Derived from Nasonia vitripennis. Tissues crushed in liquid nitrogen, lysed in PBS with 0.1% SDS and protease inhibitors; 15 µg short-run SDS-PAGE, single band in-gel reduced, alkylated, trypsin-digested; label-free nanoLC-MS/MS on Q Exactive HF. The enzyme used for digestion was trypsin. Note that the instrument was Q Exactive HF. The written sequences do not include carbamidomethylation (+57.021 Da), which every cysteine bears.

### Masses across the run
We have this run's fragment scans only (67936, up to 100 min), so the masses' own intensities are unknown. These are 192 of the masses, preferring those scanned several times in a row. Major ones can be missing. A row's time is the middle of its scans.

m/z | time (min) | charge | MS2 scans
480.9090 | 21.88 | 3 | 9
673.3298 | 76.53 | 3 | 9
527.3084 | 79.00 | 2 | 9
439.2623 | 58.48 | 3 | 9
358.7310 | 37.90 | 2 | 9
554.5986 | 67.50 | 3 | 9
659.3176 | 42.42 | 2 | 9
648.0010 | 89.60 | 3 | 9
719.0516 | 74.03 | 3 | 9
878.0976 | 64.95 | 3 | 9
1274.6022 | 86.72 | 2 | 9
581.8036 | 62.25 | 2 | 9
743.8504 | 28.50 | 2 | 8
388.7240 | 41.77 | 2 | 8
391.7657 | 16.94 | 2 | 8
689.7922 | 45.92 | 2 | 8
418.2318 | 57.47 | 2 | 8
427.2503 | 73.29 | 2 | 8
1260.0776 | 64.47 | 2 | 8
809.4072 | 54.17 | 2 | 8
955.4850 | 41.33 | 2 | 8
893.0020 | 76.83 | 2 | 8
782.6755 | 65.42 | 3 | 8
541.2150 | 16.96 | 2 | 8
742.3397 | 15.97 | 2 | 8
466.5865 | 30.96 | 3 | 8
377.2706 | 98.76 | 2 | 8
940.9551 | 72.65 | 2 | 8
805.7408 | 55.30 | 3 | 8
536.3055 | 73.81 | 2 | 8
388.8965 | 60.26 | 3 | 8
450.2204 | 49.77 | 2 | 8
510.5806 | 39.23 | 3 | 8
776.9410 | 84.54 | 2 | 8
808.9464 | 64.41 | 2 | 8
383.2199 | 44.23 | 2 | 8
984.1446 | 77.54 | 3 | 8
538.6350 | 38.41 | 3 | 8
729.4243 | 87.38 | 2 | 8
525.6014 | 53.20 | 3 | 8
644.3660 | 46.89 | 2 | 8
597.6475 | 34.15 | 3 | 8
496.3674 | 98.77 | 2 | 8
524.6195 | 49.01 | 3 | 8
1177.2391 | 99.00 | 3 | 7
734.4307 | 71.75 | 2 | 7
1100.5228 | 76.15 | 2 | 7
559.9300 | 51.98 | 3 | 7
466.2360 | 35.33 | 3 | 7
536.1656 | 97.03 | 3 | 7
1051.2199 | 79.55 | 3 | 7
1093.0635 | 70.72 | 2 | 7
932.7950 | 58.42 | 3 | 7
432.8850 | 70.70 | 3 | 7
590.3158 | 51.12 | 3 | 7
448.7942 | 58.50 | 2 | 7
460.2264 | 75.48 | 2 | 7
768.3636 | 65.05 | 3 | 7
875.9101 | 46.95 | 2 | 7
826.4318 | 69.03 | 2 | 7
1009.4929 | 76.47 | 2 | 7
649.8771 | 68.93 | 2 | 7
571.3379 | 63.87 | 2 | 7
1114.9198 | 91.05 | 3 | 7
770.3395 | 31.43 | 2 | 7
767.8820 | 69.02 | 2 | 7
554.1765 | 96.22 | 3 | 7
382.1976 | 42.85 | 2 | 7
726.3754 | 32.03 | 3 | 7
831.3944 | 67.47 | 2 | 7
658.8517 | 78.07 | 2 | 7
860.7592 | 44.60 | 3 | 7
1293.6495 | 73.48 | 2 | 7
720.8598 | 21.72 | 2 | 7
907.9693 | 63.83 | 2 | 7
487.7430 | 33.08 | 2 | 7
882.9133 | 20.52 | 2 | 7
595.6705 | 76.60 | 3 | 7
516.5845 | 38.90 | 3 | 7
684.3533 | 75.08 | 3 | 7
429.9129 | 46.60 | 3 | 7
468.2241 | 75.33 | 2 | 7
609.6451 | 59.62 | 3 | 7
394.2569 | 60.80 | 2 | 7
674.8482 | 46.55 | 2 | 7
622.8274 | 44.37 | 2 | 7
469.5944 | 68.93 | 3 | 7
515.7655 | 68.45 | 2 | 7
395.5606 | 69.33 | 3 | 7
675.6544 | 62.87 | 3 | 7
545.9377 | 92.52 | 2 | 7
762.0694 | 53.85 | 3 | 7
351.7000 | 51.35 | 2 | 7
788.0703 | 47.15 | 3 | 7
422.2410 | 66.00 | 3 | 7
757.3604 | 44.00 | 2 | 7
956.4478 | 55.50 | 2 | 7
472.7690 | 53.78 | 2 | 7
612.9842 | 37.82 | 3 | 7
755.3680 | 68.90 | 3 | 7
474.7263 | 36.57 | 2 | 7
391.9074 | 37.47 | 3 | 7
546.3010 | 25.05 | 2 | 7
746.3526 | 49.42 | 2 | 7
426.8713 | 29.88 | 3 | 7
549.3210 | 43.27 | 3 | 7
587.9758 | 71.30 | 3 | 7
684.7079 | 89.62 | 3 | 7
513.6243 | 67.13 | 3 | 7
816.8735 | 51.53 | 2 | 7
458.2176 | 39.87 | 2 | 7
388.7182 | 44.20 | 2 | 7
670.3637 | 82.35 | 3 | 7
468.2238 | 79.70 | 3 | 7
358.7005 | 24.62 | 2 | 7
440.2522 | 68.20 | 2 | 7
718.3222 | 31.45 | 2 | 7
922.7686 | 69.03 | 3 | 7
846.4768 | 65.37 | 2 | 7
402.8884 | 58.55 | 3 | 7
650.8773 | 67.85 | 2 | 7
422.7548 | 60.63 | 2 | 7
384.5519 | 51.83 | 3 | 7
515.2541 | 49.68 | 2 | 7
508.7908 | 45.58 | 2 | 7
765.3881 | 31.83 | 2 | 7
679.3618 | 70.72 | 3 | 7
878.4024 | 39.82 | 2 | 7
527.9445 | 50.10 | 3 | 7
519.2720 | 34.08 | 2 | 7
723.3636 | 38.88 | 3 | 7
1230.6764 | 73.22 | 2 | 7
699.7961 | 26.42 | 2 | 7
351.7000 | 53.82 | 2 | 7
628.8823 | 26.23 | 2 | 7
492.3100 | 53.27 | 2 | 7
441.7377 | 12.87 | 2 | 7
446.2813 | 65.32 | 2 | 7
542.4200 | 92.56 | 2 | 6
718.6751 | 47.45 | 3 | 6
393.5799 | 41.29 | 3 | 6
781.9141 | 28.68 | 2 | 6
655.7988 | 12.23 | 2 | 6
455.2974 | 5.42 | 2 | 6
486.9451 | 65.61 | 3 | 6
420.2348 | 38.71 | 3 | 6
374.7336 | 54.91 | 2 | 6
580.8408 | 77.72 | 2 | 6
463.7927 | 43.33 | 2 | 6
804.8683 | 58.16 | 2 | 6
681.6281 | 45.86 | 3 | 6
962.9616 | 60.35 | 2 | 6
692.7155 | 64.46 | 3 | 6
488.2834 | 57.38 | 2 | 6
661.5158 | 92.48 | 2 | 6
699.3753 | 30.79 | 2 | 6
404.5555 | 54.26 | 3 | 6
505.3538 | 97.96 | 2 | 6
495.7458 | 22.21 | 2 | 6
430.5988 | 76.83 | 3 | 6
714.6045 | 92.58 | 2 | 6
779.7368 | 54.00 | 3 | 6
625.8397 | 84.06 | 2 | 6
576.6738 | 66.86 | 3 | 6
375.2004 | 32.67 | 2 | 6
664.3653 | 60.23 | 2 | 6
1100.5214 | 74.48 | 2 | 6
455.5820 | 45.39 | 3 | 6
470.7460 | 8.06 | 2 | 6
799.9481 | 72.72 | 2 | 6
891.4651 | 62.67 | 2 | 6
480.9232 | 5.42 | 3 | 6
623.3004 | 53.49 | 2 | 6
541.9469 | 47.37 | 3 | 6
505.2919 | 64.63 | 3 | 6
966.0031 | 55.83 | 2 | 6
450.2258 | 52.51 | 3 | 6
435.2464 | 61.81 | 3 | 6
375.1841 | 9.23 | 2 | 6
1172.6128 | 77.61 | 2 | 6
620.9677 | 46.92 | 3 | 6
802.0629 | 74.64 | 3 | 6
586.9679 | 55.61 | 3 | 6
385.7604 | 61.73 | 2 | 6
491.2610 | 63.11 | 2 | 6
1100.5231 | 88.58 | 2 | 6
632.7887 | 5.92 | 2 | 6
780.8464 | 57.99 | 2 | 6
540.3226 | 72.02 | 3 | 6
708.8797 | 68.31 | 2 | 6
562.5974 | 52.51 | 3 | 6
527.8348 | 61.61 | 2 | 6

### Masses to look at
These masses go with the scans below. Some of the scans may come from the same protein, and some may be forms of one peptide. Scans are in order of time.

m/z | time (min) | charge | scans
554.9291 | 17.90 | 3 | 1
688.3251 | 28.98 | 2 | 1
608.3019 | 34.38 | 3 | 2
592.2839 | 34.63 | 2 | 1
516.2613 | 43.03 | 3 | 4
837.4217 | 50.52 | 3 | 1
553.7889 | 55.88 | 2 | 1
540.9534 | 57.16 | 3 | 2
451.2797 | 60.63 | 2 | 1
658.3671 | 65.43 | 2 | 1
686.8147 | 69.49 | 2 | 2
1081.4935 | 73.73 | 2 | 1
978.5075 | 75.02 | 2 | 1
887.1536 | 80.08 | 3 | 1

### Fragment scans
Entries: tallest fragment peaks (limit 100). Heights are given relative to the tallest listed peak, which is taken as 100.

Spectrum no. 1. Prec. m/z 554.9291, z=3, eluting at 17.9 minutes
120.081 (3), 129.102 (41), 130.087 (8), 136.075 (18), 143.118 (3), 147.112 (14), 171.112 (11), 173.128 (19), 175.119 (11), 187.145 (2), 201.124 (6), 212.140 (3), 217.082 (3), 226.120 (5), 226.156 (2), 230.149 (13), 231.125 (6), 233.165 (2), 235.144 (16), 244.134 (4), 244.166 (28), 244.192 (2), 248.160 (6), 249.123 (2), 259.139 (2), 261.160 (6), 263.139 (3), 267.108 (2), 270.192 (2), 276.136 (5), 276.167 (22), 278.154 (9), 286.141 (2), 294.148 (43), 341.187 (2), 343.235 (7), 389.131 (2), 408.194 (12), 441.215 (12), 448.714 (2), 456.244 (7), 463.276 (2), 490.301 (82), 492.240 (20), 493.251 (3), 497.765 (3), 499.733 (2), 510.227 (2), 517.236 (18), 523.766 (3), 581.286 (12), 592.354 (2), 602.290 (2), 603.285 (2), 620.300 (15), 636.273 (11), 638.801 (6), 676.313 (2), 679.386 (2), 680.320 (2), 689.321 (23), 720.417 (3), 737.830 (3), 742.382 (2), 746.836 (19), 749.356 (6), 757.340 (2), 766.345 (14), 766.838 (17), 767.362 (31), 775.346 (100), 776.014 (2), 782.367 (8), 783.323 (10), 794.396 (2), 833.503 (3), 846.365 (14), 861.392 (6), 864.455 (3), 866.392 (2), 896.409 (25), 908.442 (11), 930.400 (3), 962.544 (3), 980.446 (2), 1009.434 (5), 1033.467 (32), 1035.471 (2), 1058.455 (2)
Putative IDs:
1) IGDTDKHEFQSETR, probability 99%
Source protein: Heat shock protein 75 kDa, mitochondrial (A0A7M7Q761)
Fragment assignments: y13^2+ = 775.346, y8 = 1033.467, b7 = 767.362, b8 = 896.409, y11^2+ = 689.321, y2 = 276.167, y4 = 492.240, y12^2+ = 746.836, y8^2+ = 517.236, y13-17^2+ = 766.838, y5 = 620.300, y13-18^2+ = 766.345, y9^2+ = 581.286, y1 = 175.119, b2 = 171.112, y10^2+ = 638.801, b7-18 = 749.356, internal FQ = 276.136, y12-18^2+ = 737.830, internal DT = 217.082, F immonium = 120.081, a2 = 143.118, internal HE = 267.108, b3 = 286.141, b8^2+ = 448.714, y5-18 = 602.290, internal GDTD = 389.131, y11-18^2+ = 680.320, y2-17 = 259.139, internal DKHE = 510.227

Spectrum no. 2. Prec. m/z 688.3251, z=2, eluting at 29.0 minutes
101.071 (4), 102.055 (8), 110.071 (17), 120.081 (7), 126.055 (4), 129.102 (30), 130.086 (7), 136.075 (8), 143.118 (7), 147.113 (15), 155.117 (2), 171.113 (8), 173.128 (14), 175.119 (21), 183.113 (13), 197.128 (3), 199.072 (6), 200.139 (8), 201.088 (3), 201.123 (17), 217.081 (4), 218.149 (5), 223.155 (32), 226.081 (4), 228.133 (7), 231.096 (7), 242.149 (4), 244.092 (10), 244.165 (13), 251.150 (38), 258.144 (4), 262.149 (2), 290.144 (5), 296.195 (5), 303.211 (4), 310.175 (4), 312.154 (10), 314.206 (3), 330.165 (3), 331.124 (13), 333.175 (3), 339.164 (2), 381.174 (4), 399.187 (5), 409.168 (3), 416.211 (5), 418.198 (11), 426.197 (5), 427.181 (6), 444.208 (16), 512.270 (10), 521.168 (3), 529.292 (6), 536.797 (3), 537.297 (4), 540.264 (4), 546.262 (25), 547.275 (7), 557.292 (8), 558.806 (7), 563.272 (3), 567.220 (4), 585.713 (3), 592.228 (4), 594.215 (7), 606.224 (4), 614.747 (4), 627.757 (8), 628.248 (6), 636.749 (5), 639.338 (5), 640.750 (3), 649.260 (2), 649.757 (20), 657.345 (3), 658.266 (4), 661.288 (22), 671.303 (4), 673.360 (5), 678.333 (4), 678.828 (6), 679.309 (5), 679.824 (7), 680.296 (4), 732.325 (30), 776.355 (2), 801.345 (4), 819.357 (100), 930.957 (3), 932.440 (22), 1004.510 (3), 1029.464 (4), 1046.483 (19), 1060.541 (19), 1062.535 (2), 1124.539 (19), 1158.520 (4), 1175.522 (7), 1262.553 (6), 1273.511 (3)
Putative IDs:
1) LSENLSADQGADR, probability 99%
Source protein: Heat shock protein 75 kDa, mitochondrial (A0A7M7Q761)
Fragment assignments: y8 = 819.357, y7 = 732.325, y5 = 546.262, y9 = 932.440, y6 = 661.288, y1 = 175.119, y10 = 1046.483, b2 = 201.123, b4 = 444.208, a2 = 173.128, internal SEN = 331.124, b2-18 = 183.113, internal EN = 244.092, b3-18 = 312.154, b5 = 557.292, E immonium = 102.055, internal NL-28 = 200.139, y11 = 1175.522, internal NL = 228.133, y12 = 1262.553, b4-17 = 427.181, internal SE-18 = 199.072, a4 = 416.211, b4-18 = 426.197, y2 = 290.144, b5-17 = 540.264, y8-18 = 801.345, y10-17 = 1029.464, internal SE = 217.081, internal EN-18 = 226.081, Q immonium = 101.071, b3 = 330.165

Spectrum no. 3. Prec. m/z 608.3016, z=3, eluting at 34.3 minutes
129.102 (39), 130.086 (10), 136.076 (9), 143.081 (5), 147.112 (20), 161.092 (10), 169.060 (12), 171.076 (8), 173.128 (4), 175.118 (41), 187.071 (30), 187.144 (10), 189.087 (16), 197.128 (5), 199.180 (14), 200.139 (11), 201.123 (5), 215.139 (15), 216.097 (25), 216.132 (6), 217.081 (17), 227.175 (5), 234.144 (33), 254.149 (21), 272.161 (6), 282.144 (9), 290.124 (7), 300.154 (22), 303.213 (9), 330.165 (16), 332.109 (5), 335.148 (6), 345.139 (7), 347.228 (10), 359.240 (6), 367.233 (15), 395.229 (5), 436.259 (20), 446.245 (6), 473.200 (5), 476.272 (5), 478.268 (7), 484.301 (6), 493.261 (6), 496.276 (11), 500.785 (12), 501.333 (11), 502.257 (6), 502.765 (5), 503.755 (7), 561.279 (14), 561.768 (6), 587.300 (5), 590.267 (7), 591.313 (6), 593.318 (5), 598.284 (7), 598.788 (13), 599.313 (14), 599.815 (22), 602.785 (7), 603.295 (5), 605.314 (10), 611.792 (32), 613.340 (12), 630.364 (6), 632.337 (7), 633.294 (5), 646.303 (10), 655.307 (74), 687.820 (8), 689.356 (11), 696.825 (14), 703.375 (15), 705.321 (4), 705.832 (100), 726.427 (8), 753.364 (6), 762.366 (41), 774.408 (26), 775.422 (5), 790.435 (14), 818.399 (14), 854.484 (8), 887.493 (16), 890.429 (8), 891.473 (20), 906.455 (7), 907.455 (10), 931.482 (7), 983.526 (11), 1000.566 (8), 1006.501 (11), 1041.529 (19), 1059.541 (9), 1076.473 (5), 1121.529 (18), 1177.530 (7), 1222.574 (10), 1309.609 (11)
Putative IDs:
1) EGIITSTDDTGKEEISK, probability 99%
Source protein: Heat shock protein 75 kDa, mitochondrial (A0A7M7Q761)
Fragment assignments: y13^2+ = 705.832, y12^2+ = 655.307, y14^2+ = 762.366, y1-18 = 129.102, y2 = 234.144, y11^2+ = 611.792, b2 = 187.071, b3 = 300.154, y1 = 147.112, y8 = 891.473, y10 = 1121.529, internal TS = 189.087, internal IT = 215.139, internal II-28 = 199.180, y13-18^2+ = 696.825, y7 = 790.435, b2-18 = 169.060, b5-18 = 496.276, y12 = 1309.609, y9 = 1006.501, y11 = 1222.574, internal IT-28 = 187.144, y3 = 347.228, y12-18^2+ = 646.303, y1-17 = 130.086, y5 = 605.314, internal TS-28 = 161.092, b3-18 = 282.144, internal TS-18 = 171.076, y9^2+ = 503.755, y11-18^2+ = 602.785, y2-18 = 216.132, a3 = 272.161, y14-18^2+ = 753.364, y8^2+ = 446.245, internal IT-18 = 197.128, y4 = 476.272, internal TDD = 332.109, b4-18 = 395.229, internal II = 227.175, y5-18 = 587.300, internal IS = 201.123, internal IS-28 = 173.128
Another precursor seems to contribute: SEILAAVDDKR, 2+, precursor 608.83. Ions: y1 = 175.118, b2 = 217.081, y2 = 303.213, b3 = 330.165, y5 = 632.337, y6 = 703.375, y7 = 774.408, y8 = 887.493

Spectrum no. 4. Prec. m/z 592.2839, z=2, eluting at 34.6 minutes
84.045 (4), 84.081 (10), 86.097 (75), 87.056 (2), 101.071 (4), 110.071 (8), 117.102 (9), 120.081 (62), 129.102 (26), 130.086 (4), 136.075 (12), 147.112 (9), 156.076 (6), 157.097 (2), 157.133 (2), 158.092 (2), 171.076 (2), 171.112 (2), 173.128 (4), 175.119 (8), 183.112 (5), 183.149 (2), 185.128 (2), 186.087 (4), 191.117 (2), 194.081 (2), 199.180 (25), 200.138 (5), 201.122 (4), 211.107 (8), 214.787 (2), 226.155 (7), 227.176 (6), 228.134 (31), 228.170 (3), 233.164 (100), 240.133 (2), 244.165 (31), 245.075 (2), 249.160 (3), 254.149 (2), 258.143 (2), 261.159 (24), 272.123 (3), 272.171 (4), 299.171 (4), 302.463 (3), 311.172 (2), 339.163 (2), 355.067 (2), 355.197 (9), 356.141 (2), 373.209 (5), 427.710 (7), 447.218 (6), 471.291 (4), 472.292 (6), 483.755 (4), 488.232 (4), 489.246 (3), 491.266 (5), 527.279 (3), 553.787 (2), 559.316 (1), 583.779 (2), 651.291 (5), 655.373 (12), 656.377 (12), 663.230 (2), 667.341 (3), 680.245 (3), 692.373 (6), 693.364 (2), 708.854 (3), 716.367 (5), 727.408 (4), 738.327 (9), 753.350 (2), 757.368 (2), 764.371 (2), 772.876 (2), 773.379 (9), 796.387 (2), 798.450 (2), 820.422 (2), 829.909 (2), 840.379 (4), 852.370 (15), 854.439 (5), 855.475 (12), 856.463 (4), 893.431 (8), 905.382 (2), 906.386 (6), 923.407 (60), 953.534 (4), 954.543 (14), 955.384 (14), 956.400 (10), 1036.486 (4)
Putative IDs:
1) FIANSYDEPK, probability 99%
Source protein: Heat shock protein 75 kDa, mitochondrial (A0A7M7Q761)
Fragment assignments: a2 = 233.164, L/I immonium = 86.097, F immonium = 120.081, y8 = 923.407, y2 = 244.165, y1-18 = 129.102, b2 = 261.159, y7 = 852.370, Y immonium = 136.075, K-17 immonium = 84.081, y1 = 147.112, y3-18 = 355.197, y6 = 738.327, y2-18 = 226.155, y8-17 = 906.386, y3 = 373.209, y5 = 651.291, y4 = 488.232, y9 = 1036.486, y1-17 = 130.086, E-18 immonium = 84.045, internal IAN = 299.171, internal AN = 186.087, N immonium = 87.056, internal IA-28 = 157.133, internal DE = 245.075, internal IA = 185.128, internal AN-28 = 158.092

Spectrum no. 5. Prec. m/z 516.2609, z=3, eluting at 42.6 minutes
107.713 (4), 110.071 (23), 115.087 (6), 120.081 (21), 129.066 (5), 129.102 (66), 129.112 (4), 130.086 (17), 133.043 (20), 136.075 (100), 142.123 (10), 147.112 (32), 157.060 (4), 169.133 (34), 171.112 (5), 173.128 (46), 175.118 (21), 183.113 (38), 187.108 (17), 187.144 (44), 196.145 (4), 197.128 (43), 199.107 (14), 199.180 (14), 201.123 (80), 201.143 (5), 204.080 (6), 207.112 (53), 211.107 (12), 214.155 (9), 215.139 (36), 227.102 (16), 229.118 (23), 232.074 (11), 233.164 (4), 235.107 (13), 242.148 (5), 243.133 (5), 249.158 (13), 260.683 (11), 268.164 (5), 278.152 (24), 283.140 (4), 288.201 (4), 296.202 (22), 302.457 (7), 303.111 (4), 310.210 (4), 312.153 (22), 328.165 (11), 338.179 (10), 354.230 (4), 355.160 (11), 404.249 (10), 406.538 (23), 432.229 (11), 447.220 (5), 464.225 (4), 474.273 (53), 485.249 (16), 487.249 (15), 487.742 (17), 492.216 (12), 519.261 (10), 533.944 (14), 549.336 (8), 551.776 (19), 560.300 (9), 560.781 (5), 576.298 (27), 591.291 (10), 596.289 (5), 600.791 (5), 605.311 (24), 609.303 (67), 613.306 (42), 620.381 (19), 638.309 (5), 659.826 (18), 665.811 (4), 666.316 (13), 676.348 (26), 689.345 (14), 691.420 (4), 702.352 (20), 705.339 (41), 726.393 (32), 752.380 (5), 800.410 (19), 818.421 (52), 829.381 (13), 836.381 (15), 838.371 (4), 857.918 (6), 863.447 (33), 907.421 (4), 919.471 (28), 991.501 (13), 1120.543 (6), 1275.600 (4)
Putative IDs:
1) EVTPEQHIQFYR, probability 99%
Source protein: Heat shock protein 75 kDa, mitochondrial (A0A7M7Q761)
Fragment assignments: Y immonium = 136.075, a2 = 201.123, y9^2+ = 609.303, y4 = 613.306, y6 = 863.447, y5 = 726.393, b10^2+ = 605.311, y9^3+ = 406.538, H immonium = 110.071, b2 = 229.118, b3-18 = 312.153, y1 = 175.118, F immonium = 120.081, y8-18^2+ = 551.776, y10^2+ = 659.826, y7-17^2+ = 487.742, y3 = 485.249, y7 = 991.501, b6-18 = 666.316, internal PEQH = 492.216, b2-18 = 211.107, internal PEQ = 355.160, y6^2+ = 432.229, y2 = 338.179, y8 = 1120.543, y8^2+ = 560.781, y4-17 = 596.289, y3^2+ = 243.133, y9-17^2+ = 600.791, R immonium = 129.112
Another precursor seems to contribute: QIKPVAACAMPVMK, 3+, precursor 515.28. Ions: y1 = 147.112, b2 = 242.148, y2 = 278.152, y4 = 474.273, y6 = 676.348, y7 = 836.381, y8 = 907.421

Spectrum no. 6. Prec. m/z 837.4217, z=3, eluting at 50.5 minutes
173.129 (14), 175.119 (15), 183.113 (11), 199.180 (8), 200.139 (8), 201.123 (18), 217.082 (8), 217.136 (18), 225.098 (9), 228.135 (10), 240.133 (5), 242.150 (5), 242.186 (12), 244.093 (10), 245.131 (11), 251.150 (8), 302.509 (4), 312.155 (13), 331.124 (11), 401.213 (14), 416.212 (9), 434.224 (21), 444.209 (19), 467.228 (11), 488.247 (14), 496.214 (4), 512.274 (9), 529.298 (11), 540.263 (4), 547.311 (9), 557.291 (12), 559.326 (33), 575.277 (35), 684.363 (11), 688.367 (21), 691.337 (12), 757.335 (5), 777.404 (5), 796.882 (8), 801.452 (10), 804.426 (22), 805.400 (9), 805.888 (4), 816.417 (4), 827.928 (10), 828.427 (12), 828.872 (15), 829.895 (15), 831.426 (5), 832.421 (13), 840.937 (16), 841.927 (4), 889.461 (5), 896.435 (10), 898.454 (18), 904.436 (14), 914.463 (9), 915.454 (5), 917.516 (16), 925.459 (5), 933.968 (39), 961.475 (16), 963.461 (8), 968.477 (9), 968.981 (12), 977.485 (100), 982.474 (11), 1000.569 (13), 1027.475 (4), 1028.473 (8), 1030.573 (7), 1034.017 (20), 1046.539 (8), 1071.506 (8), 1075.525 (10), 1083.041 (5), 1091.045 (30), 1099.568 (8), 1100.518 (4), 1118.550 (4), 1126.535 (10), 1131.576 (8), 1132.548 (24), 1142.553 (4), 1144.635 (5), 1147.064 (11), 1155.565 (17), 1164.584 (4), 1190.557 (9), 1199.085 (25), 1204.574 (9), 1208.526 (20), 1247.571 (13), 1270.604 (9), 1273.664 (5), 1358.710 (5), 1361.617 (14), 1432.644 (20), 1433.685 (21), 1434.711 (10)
Compared with scan 2, this peptide measures about 1134.61 Da heavier. The peaks in common include scan 2's b2, b4 and b5.
Putative IDs:
1) LSENLSADQGADRNLEIHIATDK, probability 99%
Source protein: Heat shock protein 75 kDa, mitochondrial (A0A7M7Q761)
Fragment assignments: y18^2+ = 977.485, y17^2+ = 933.968, y20^2+ = 1091.045, y22^2+ = 1199.085, y4 = 434.224, y19^2+ = 1034.017, b4 = 444.209, y16^2+ = 898.454, b2 = 201.123, y21^2+ = 1155.565, y15^2+ = 840.937, a2 = 173.129, b3-18 = 312.155, y15-17^2+ = 832.421, b5 = 557.291, y18-17^2+ = 968.981, y5-18 = 529.298, b2-18 = 183.113, y6 = 684.363, b18^2+ = 982.474, internal SEN = 331.124, y21-17^2+ = 1147.064, internal GAD = 244.093, y22-17^2+ = 1190.557, y4-18 = 416.212, y18-18^2+ = 968.477, y5 = 547.311, p-18^3+ = 831.426, y17-17^2+ = 925.459, b5-17 = 540.263

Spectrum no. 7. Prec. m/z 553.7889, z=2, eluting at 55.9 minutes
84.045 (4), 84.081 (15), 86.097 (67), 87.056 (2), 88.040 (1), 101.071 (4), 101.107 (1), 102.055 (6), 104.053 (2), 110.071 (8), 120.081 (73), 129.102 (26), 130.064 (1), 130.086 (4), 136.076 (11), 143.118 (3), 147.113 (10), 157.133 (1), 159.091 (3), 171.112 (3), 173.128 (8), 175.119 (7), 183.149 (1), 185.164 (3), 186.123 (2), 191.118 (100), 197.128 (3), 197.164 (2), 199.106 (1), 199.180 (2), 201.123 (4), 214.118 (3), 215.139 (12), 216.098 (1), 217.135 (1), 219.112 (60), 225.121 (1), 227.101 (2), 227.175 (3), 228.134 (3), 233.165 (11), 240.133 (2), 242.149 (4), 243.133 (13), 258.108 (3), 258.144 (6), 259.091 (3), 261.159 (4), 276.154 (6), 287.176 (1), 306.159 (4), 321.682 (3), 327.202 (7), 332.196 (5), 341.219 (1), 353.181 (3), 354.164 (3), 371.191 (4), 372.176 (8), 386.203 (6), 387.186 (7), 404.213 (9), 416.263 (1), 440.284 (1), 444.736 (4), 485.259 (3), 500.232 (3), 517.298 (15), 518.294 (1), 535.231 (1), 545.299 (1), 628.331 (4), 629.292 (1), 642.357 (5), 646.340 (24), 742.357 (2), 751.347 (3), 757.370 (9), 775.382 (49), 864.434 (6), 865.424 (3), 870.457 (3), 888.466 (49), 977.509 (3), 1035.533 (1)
Putative IDs:
1) AFLEELQEK, probability 99%
Source protein: Heat shock protein 75 kDa, mitochondrial (A0A7M7Q761)
Fragment assignments: a2 = 191.118, F immonium = 120.081, L/I immonium = 86.097, b2 = 219.112, y6 = 775.382, y7 = 888.466, y1-18 = 129.102, y5 = 646.340, y4 = 517.298, K-17 immonium = 84.081, internal LE = 243.133, internal LE-28 = 215.139, internal FL-28 = 233.165, y1 = 147.113, y3 = 404.213, y6-18 = 757.370, internal LEE = 372.176, y3-17 = 387.186, y3-18 = 386.203, E immonium = 102.055, y2 = 276.154, y2-18 = 258.144, b3 = 332.196, Q immonium = 101.071, y1-17 = 130.086, y5-18 = 628.331, E-18 immonium = 84.045, internal ELQ = 371.191, y7^2+ = 444.736, internal FL = 261.159, internal LQ = 242.149, internal LEE-18 = 354.164, internal ELQ-18 = 353.181, internal EELQ = 500.232, internal LEEL = 485.259, internal EE = 259.091, internal QE = 258.108, y7-18 = 870.457, y8 = 1035.533, K immonium = 101.107, internal LE-18 = 225.121

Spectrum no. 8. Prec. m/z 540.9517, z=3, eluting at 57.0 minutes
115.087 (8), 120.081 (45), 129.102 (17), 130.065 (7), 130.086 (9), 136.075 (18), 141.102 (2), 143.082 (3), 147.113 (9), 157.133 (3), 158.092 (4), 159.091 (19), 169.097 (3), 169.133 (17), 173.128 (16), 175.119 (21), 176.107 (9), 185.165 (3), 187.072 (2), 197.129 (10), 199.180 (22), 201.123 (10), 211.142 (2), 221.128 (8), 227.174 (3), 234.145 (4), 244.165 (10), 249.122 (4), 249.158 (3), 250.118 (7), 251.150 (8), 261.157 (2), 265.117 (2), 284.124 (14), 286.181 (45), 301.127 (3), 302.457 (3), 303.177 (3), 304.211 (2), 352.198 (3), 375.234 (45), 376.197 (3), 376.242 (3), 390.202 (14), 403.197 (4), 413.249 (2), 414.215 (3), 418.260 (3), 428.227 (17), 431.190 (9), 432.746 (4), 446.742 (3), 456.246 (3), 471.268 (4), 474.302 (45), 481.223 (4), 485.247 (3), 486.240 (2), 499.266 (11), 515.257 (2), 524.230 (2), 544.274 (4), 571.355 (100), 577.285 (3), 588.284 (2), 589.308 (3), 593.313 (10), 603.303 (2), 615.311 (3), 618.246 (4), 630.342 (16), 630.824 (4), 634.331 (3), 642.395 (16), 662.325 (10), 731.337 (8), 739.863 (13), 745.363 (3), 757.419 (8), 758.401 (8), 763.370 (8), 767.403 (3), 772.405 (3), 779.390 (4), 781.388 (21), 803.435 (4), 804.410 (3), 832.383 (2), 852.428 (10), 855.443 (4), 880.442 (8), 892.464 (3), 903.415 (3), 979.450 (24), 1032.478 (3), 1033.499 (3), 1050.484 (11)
Putative IDs:
1) FTLHYTTDAPVSIR, probability 99%
Source protein: Heat shock protein 75 kDa, mitochondrial (A0A7M7Q761)
Fragment assignments: y5 = 571.355, y4 = 474.302, y5^2+ = 286.181, y3 = 375.234, F immonium = 120.081, b8 = 979.450, y1 = 175.119, Y immonium = 136.075, internal PV-28 = 169.133, internal SI-28 = 173.128, y6 = 642.395, internal DAP = 284.124, b9 = 1050.484, b4 = 499.266, b5 = 662.325, internal PV = 197.129, internal SI = 201.123, b6 = 763.370, internal LH = 251.150, a2 = 221.128, y7 = 757.419, a4 = 471.268, b2 = 249.122, b8-18^2+ = 481.223, y1-17 = 158.092, a5 = 634.331, internal TLH = 352.198, b6-18 = 745.363, b9-18 = 1032.478, internal LHY = 414.215, internal HY = 301.127, internal AP = 169.097, internal TLHY = 515.257, internal YT = 265.117, internal AP-28 = 141.102, internal DA = 187.072

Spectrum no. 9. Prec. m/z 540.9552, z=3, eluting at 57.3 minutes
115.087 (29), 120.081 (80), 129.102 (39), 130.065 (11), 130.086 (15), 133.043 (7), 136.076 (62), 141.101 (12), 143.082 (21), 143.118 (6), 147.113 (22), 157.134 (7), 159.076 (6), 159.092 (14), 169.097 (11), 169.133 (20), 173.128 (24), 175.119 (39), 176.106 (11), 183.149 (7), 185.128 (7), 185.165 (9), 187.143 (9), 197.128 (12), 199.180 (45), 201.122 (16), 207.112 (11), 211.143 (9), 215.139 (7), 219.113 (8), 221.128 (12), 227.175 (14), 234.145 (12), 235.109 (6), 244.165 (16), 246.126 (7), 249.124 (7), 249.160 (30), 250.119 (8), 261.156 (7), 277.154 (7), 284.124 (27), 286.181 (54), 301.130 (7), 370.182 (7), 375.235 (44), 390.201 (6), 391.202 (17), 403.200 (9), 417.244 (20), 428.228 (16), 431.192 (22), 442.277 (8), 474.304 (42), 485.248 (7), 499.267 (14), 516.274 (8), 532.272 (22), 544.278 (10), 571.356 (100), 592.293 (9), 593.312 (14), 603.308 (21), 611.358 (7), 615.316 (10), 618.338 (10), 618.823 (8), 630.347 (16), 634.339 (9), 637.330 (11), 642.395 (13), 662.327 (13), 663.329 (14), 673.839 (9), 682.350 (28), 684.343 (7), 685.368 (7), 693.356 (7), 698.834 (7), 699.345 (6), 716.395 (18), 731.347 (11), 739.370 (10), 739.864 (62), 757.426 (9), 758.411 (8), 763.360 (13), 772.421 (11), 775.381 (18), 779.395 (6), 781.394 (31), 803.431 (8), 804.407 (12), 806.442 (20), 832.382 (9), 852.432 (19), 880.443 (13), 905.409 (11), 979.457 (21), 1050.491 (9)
Same precursor as scan 8 and at about the same time. Shared peaks include scan 8's b9, y1, y3, y4, y5, y5^2+, y6 and y7.
Putative IDs:
1) FTLHYTTDAPVSIR, probability 90%
Source protein: Heat shock protein 75 kDa, mitochondrial (A0A7M7Q761)
Fragment assignments: y5 = 571.356, F immonium = 120.081, Y immonium = 136.076, y5^2+ = 286.181, y3 = 375.235, y4 = 474.304, y1 = 175.119, internal DAP = 284.124, b8 = 979.457, b4 = 499.267, y6 = 642.395, b5 = 662.327, a2 = 221.128, a5 = 634.339, y7 = 757.426, b9 = 1050.491, b2 = 249.124
Another precursor seems to contribute: LIPADFIAPAQSHNK, 3+, precursor 541.29. Ions: y1 = 147.113, b2 = 227.175, y2 = 261.156, y4 = 485.248, y6 = 684.343, y7 = 781.394, y8 = 852.432

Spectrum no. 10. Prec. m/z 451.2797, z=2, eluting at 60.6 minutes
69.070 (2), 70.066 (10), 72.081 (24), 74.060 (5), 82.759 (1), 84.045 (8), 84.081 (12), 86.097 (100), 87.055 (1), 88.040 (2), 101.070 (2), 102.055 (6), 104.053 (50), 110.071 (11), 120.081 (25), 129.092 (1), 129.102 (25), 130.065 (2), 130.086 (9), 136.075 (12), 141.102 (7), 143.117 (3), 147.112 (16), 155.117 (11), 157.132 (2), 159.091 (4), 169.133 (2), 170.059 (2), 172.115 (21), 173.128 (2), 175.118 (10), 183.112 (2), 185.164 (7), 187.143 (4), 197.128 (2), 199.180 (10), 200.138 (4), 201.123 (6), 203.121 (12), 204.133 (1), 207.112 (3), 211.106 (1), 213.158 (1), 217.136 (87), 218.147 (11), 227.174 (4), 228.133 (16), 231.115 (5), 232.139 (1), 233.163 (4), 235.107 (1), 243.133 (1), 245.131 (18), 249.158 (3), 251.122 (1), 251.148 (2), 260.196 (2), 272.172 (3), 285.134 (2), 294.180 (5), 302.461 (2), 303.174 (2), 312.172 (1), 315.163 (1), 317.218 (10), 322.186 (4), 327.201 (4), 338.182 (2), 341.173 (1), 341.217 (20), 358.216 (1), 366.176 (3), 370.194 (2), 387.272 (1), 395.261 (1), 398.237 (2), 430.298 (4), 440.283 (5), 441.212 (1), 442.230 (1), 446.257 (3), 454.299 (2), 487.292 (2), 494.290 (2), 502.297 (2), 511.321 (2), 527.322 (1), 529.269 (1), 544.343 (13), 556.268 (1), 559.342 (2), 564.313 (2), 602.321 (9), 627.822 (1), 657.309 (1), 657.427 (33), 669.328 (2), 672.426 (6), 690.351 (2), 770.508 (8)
Putative IDs:
1) MLLNIVAK, probability 99%
Source protein: Heat shock protein 75 kDa, mitochondrial (A0A7M7Q761)
Fragment assignments: L/I immonium = 86.097, a2 = 217.136, M immonium = 104.053, y6 = 657.427, y1-18 = 129.102, V immonium = 72.081, internal LLN = 341.217, b2 = 245.131, internal LN = 228.133, y1 = 147.112, y5 = 544.343, K-17 immonium = 84.081, y2 = 218.147, internal LL-28 = 199.180, y3 = 317.218, y1-17 = 130.086, y7 = 770.508, internal IV-28 = 185.164, y2-17 = 201.123, internal LNIV = 440.283, y2-18 = 200.138, internal NIV = 327.201, internal LL = 227.174, y4 = 430.298, internal LLNI = 454.299, internal NIVA = 398.237, N immonium = 87.055, internal IV = 213.158, y5-17 = 527.322, b3 = 358.216

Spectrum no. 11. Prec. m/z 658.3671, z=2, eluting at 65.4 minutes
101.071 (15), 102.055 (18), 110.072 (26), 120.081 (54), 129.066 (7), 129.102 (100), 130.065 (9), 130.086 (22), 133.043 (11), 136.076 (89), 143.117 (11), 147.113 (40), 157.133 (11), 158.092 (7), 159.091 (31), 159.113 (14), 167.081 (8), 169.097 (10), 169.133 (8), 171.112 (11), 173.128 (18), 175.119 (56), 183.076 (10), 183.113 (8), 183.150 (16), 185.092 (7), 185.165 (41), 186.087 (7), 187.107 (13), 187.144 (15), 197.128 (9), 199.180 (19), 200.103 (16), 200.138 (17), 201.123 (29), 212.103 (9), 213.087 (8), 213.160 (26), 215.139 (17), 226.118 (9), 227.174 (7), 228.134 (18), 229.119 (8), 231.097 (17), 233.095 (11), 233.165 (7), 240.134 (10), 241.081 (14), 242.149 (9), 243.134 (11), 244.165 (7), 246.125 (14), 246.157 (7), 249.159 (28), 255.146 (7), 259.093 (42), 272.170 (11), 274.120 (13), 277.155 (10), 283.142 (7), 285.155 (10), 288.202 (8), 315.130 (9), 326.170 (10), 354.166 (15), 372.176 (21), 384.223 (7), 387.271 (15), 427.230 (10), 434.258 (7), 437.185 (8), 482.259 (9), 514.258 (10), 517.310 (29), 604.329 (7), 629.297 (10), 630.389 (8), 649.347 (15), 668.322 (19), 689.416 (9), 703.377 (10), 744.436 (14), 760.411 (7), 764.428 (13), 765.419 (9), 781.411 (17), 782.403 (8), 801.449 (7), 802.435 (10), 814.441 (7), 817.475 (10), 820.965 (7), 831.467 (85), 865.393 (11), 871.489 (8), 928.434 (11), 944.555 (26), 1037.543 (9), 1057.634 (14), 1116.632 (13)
Putative IDs:
1) EELISNLGTIAR, probability 99%
Source protein: Heat shock protein 75 kDa, mitochondrial (A0A7M7Q761)
Fragment assignments: y8 = 831.467, y1 = 175.119, b2 = 259.093, y5 = 517.310, y9 = 944.555, b3 = 372.176, b6-18 = 668.322, a1 = 102.055, b7-18 = 781.411, a2 = 231.097, b3-18 = 354.166, y7 = 744.436, y10 = 1057.634, b2-18 = 241.081, internal NLG = 285.155, y6 = 630.389, y8-17 = 814.441, y2 = 246.157, y1-17 = 158.092

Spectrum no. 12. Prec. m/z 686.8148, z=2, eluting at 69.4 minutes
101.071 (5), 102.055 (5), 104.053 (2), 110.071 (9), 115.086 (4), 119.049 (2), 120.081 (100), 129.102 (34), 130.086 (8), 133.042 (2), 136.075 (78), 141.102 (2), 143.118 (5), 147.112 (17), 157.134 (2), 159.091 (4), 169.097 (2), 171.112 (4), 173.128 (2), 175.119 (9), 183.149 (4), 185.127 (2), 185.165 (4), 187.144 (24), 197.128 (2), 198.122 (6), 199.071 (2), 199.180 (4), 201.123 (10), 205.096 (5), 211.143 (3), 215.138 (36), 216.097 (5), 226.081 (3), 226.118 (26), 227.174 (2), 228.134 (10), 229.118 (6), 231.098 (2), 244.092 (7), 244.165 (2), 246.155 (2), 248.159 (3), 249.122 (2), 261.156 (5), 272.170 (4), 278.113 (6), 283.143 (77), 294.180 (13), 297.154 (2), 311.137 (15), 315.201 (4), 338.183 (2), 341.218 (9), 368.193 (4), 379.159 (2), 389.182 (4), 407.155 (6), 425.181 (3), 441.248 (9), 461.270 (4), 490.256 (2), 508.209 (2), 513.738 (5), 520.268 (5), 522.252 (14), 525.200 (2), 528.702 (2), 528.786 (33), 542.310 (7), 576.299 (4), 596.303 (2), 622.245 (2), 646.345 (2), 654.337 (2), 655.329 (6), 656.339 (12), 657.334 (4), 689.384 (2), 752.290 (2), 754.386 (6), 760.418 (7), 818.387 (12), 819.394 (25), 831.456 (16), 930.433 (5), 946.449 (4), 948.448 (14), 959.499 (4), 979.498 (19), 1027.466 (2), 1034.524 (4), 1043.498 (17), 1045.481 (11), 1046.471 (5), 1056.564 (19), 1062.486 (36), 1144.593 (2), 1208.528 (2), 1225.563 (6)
Putative IDs:
1) FYNEYNTFFK, probability 99%
Source protein: Heat shock protein 75 kDa, mitochondrial (A0A7M7Q761)
Fragment assignments: F immonium = 120.081, Y immonium = 136.075, a2 = 283.143, y8 = 1062.486, y1-18 = 129.102, y6 = 819.394, y1 = 147.112, b2 = 311.137, y7 = 948.448, y2 = 294.180, y5 = 656.339, y3 = 441.248, y1-17 = 130.086, internal NE = 244.092, internal YN = 278.113, internal YNE = 407.155, internal NT = 216.097, E immonium = 102.055, y7-18 = 930.433, internal NE-18 = 226.081, b3 = 425.181, internal YNT = 379.159, internal TF = 249.122
Another precursor seems to contribute: FGIPQAAIDSINK, 2+, precursor 687.37. Ions: b2 = 205.096, y2 = 261.156, y4 = 461.270, y5 = 576.299, y6 = 689.384, y7 = 760.418, y8 = 831.456, y10 = 1056.564

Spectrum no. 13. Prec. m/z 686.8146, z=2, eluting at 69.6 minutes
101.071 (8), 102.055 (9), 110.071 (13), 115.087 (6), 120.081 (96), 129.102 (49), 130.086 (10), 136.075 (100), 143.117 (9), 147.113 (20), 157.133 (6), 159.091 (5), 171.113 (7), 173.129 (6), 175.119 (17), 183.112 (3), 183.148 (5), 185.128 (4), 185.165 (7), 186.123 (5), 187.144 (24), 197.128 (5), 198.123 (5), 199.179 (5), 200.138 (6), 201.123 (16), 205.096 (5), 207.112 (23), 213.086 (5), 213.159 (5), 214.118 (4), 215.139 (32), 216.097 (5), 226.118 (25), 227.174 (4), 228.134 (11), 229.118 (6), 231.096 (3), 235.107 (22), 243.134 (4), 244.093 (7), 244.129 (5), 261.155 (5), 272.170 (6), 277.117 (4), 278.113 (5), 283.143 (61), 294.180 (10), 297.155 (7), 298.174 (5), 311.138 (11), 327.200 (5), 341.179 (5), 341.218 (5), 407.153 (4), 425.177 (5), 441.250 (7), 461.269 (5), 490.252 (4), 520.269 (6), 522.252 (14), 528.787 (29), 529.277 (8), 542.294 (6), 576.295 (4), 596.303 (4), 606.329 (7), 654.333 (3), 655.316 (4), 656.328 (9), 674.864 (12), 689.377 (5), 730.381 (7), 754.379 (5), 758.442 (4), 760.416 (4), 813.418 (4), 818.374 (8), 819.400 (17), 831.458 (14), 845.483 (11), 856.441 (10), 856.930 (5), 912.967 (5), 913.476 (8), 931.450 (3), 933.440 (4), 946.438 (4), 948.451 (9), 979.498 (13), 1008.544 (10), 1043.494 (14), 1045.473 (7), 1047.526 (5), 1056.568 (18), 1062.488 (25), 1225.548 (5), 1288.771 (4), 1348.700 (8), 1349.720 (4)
The same precursor as scan 12 and at about the same time. Recurring here: that scan's b3, y1, y2, y3, y5, y6, y7 and y8.
Putative IDs:
1) FYNEYNTFFK, probability 99%
Source protein: Heat shock protein 75 kDa, mitochondrial (A0A7M7Q761)
Fragment assignments: Y immonium = 136.075, F immonium = 120.081, a2 = 283.143, y1-18 = 129.102, y8 = 1062.488, y1 = 147.113, y6 = 819.400, b2 = 311.138, y1-17 = 130.086, y2 = 294.180, y7 = 948.451, y5 = 656.328, E immonium = 102.055, y8-17 = 1045.473, y3 = 441.250, y4 = 542.294, y9 = 1225.548, b3 = 425.177, internal YNE = 407.153
Another precursor seems to contribute: FGIPQAAIDSINK, 2+, precursor 687.37. Ions: b2 = 205.096, y2 = 261.155, y4 = 461.269, y5 = 576.295, y6 = 689.377, y7 = 760.416, y8 = 831.458, b9 = 913.476, y10 = 1056.568

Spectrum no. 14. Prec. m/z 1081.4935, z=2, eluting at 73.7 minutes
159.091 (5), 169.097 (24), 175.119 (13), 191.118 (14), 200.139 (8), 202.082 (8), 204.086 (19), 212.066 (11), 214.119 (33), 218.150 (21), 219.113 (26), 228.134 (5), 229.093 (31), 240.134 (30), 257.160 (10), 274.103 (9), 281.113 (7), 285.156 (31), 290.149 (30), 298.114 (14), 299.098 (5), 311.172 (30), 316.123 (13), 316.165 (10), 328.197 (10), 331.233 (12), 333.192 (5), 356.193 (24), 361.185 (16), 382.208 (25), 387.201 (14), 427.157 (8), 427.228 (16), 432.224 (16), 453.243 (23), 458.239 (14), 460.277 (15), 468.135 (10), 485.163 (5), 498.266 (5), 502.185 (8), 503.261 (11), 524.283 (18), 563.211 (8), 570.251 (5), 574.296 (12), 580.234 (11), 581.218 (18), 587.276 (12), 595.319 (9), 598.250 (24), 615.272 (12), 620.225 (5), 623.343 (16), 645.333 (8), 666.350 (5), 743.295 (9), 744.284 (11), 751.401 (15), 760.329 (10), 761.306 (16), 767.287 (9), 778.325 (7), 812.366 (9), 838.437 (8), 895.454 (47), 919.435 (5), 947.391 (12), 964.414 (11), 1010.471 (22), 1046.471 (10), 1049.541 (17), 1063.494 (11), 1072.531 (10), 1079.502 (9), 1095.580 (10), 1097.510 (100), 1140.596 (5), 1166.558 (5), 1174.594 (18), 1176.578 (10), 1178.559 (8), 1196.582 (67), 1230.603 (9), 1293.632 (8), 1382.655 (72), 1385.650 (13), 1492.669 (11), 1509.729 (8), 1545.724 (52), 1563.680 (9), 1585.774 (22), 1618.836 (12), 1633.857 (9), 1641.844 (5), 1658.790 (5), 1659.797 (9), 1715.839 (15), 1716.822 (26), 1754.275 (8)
Putative IDs:
1) NNSEGLYWVSDGSGAYEIAK as its M+2 isotope, probability 99%
Source protein: Heat shock protein 75 kDa, mitochondrial (A0A7M7Q761)
Fragment assignments: y11 = 1097.510, y13 = 1382.655, y12 = 1196.582, y14 = 1545.724, y9 = 895.454, b2 = 229.093, b6-17 = 598.250, y10 = 1010.471, y2 = 218.150, b7-17 = 761.306, y5 = 623.343, y16 = 1715.839, y7 = 751.401, y4 = 460.277, b3-18 = 298.114, b3 = 316.123, a6 = 587.276, b6 = 615.272, b8-17 = 947.391, y3 = 331.233, b8 = 964.414, b2-17 = 212.066, b9 = 1063.494, b7-18 = 760.329, b9-17 = 1046.471, y11-18 = 1079.502, internal SEG = 274.103, y15 iso1 = 1659.797, y2-18 = 200.139, b4-18 = 427.157, b5 = 502.185, internal NS = 202.082, y8 = 838.437, y12-18 = 1178.559, b7 = 778.325, b5-17 = 485.163, W immonium = 159.091, b3-17 = 299.098, y15 = 1658.790

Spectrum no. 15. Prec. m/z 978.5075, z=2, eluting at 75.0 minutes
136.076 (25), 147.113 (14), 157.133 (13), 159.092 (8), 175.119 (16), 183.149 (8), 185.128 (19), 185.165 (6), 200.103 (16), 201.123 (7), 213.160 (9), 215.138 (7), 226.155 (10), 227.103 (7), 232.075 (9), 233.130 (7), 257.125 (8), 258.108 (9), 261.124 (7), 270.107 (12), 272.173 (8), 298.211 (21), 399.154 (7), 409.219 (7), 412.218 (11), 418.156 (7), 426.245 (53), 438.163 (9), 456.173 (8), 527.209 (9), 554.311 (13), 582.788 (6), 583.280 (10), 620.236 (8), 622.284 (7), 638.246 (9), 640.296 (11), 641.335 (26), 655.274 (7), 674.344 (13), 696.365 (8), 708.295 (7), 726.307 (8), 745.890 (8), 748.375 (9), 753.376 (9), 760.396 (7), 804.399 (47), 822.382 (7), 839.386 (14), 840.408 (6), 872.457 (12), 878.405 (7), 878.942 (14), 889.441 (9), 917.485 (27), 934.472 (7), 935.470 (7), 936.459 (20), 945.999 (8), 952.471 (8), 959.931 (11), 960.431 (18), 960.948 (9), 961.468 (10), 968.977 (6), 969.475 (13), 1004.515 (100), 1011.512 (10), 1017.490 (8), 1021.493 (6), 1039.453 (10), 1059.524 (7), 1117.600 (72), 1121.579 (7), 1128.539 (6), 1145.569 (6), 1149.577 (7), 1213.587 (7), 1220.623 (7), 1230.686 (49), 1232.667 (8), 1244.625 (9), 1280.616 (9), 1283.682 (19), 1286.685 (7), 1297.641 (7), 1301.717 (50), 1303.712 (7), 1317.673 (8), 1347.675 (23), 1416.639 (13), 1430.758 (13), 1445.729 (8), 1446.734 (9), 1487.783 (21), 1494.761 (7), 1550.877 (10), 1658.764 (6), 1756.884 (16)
Putative IDs:
1) ALLYFPEGKPGLFEM(+15.99)AR as its M+1 isotope, probability 75%
Source protein: Heat shock protein 75 kDa, mitochondrial (A0A7M7Q761), if the peptide is right
Fragment assignments: Y immonium = 136.076, y12 = 1347.675, b3 = 298.211, y8 = 936.459, b2 = 185.128, y12-64 = 1283.682, y1 = 175.119, a2 = 157.133, y12^2+ = 674.344, y7-17 = 822.382, y10 = 1121.579, y13 = 1494.761

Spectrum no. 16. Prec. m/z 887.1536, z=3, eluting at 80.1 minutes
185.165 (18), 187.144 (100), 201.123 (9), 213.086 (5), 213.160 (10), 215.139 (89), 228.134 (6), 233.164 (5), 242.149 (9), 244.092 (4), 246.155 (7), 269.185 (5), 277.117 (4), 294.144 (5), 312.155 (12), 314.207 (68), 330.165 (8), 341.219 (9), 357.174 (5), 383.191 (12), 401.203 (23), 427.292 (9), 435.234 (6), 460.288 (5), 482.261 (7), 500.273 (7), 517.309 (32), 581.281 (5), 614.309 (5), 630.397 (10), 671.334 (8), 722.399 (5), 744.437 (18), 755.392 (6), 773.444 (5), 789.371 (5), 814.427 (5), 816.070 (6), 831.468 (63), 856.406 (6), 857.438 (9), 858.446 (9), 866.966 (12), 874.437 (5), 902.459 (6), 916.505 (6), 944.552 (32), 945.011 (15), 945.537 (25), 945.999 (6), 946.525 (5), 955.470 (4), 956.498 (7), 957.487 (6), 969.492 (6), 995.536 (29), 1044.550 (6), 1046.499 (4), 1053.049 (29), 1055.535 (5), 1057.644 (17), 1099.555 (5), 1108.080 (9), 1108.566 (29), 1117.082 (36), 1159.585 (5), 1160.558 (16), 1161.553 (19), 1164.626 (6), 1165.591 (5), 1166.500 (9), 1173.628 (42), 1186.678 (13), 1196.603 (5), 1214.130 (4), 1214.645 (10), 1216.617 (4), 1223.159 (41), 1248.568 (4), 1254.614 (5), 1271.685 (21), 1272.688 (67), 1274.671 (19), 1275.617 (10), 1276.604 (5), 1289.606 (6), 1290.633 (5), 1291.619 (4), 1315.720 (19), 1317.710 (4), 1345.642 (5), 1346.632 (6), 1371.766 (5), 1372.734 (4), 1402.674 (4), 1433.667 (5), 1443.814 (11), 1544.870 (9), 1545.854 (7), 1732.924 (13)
Compared with scan 11, the neutral mass is about 1343.72 Da heavier. The peaks in common include scan 11's y2, y5, y6, y7, y8, y9 and y10.
Putative IDs:
1) TIVIQDTGVGMTKEELISNLGTIAR, probability 99%
Source protein: Heat shock protein 75 kDa, mitochondrial (A0A7M7Q761)
Fragment assignments: a2 = 187.144, b2 = 215.139, b3 = 314.207, y8 = 831.468, y22^2+ = 1173.628, y23^2+ = 1223.159, y21^2+ = 1117.082, y9 = 944.552, y5 = 517.309, y19^2+ = 995.536, y21-17^2+ = 1108.566, y20^2+ = 1053.049, y12 = 1315.720, y7 = 744.437, internal IV-28 = 185.165, y10 = 1057.644, y18^2+ = 945.011, y11 = 1186.678, y16 = 1732.924, y16^2+ = 866.966, y13 = 1443.814, internal IV = 213.160, y6 = 630.397, y23-17^2+ = 1214.645, y21-18^2+ = 1108.080, b4 = 427.292, internal IS = 201.123, b16^2+ = 858.446, internal IQ = 242.149, internal VIQ = 341.219, y14 = 1544.870, internal KEEL = 500.273, y2 = 246.155, internal NL = 228.134, y17^2+ = 916.505, y4 = 460.288, internal IQD = 357.174, b12 = 1216.617, internal QD = 244.092

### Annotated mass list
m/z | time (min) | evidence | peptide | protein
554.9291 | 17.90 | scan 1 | IGDTDKHEFQSETR | Heat shock protein 75 kDa, mitochondrial (A0A7M7Q761)
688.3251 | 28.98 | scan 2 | LSENLSADQGADR | Heat shock protein 75 kDa, mitochondrial (A0A7M7Q761)
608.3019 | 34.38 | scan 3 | EGIITSTDDTGKEEISK | Heat shock protein 75 kDa, mitochondrial (A0A7M7Q761)
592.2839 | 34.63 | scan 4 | FIANSYDEPK | Heat shock protein 75 kDa, mitochondrial (A0A7M7Q761)
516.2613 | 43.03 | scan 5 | EVTPEQHIQFYR | Heat shock protein 75 kDa, mitochondrial (A0A7M7Q761)
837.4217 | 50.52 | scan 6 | LSENLSADQGADRNLEIHIATDK | Heat shock protein 75 kDa, mitochondrial (A0A7M7Q761)
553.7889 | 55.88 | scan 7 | AFLEELQEK | Heat shock protein 75 kDa, mitochondrial (A0A7M7Q761)
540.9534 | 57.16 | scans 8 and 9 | FTLHYTTDAPVSIR | Heat shock protein 75 kDa, mitochondrial (A0A7M7Q761)
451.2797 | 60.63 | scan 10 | MLLNIVAK | Heat shock protein 75 kDa, mitochondrial (A0A7M7Q761)
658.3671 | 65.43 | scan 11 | EELISNLGTIAR | Heat shock protein 75 kDa, mitochondrial (A0A7M7Q761)
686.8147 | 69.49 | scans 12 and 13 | FYNEYNTFFK | Heat shock protein 75 kDa, mitochondrial (A0A7M7Q761)
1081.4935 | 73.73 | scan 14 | NNSEGLYWVSDGSGAYEIAK as its M+2 isotope | Heat shock protein 75 kDa, mitochondrial (A0A7M7Q761)
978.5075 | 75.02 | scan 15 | ALLYFPEGKPGLFEM(+15.99)AR as its M+1 isotope (uncertain) | Heat shock protein 75 kDa, mitochondrial (A0A7M7Q761), if the peptide is right
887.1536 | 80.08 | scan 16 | TIVIQDTGVGMTKEELISNLGTIAR | Heat shock protein 75 kDa, mitochondrial (A0A7M7Q761)

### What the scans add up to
- Scans 1, 2, 3, 4, 5, 6, 7, 8, 9, 10, 11, 12, 13, 14 and 16: 13 peptides of Heat shock protein 75 kDa, mitochondrial (A0A7M7Q761). These scans cover residues 80-101, 130-152, 156-180, 185-193, 229-248, 310-345 and 445-471 of its 714 residues. Scan 15 may belong here too.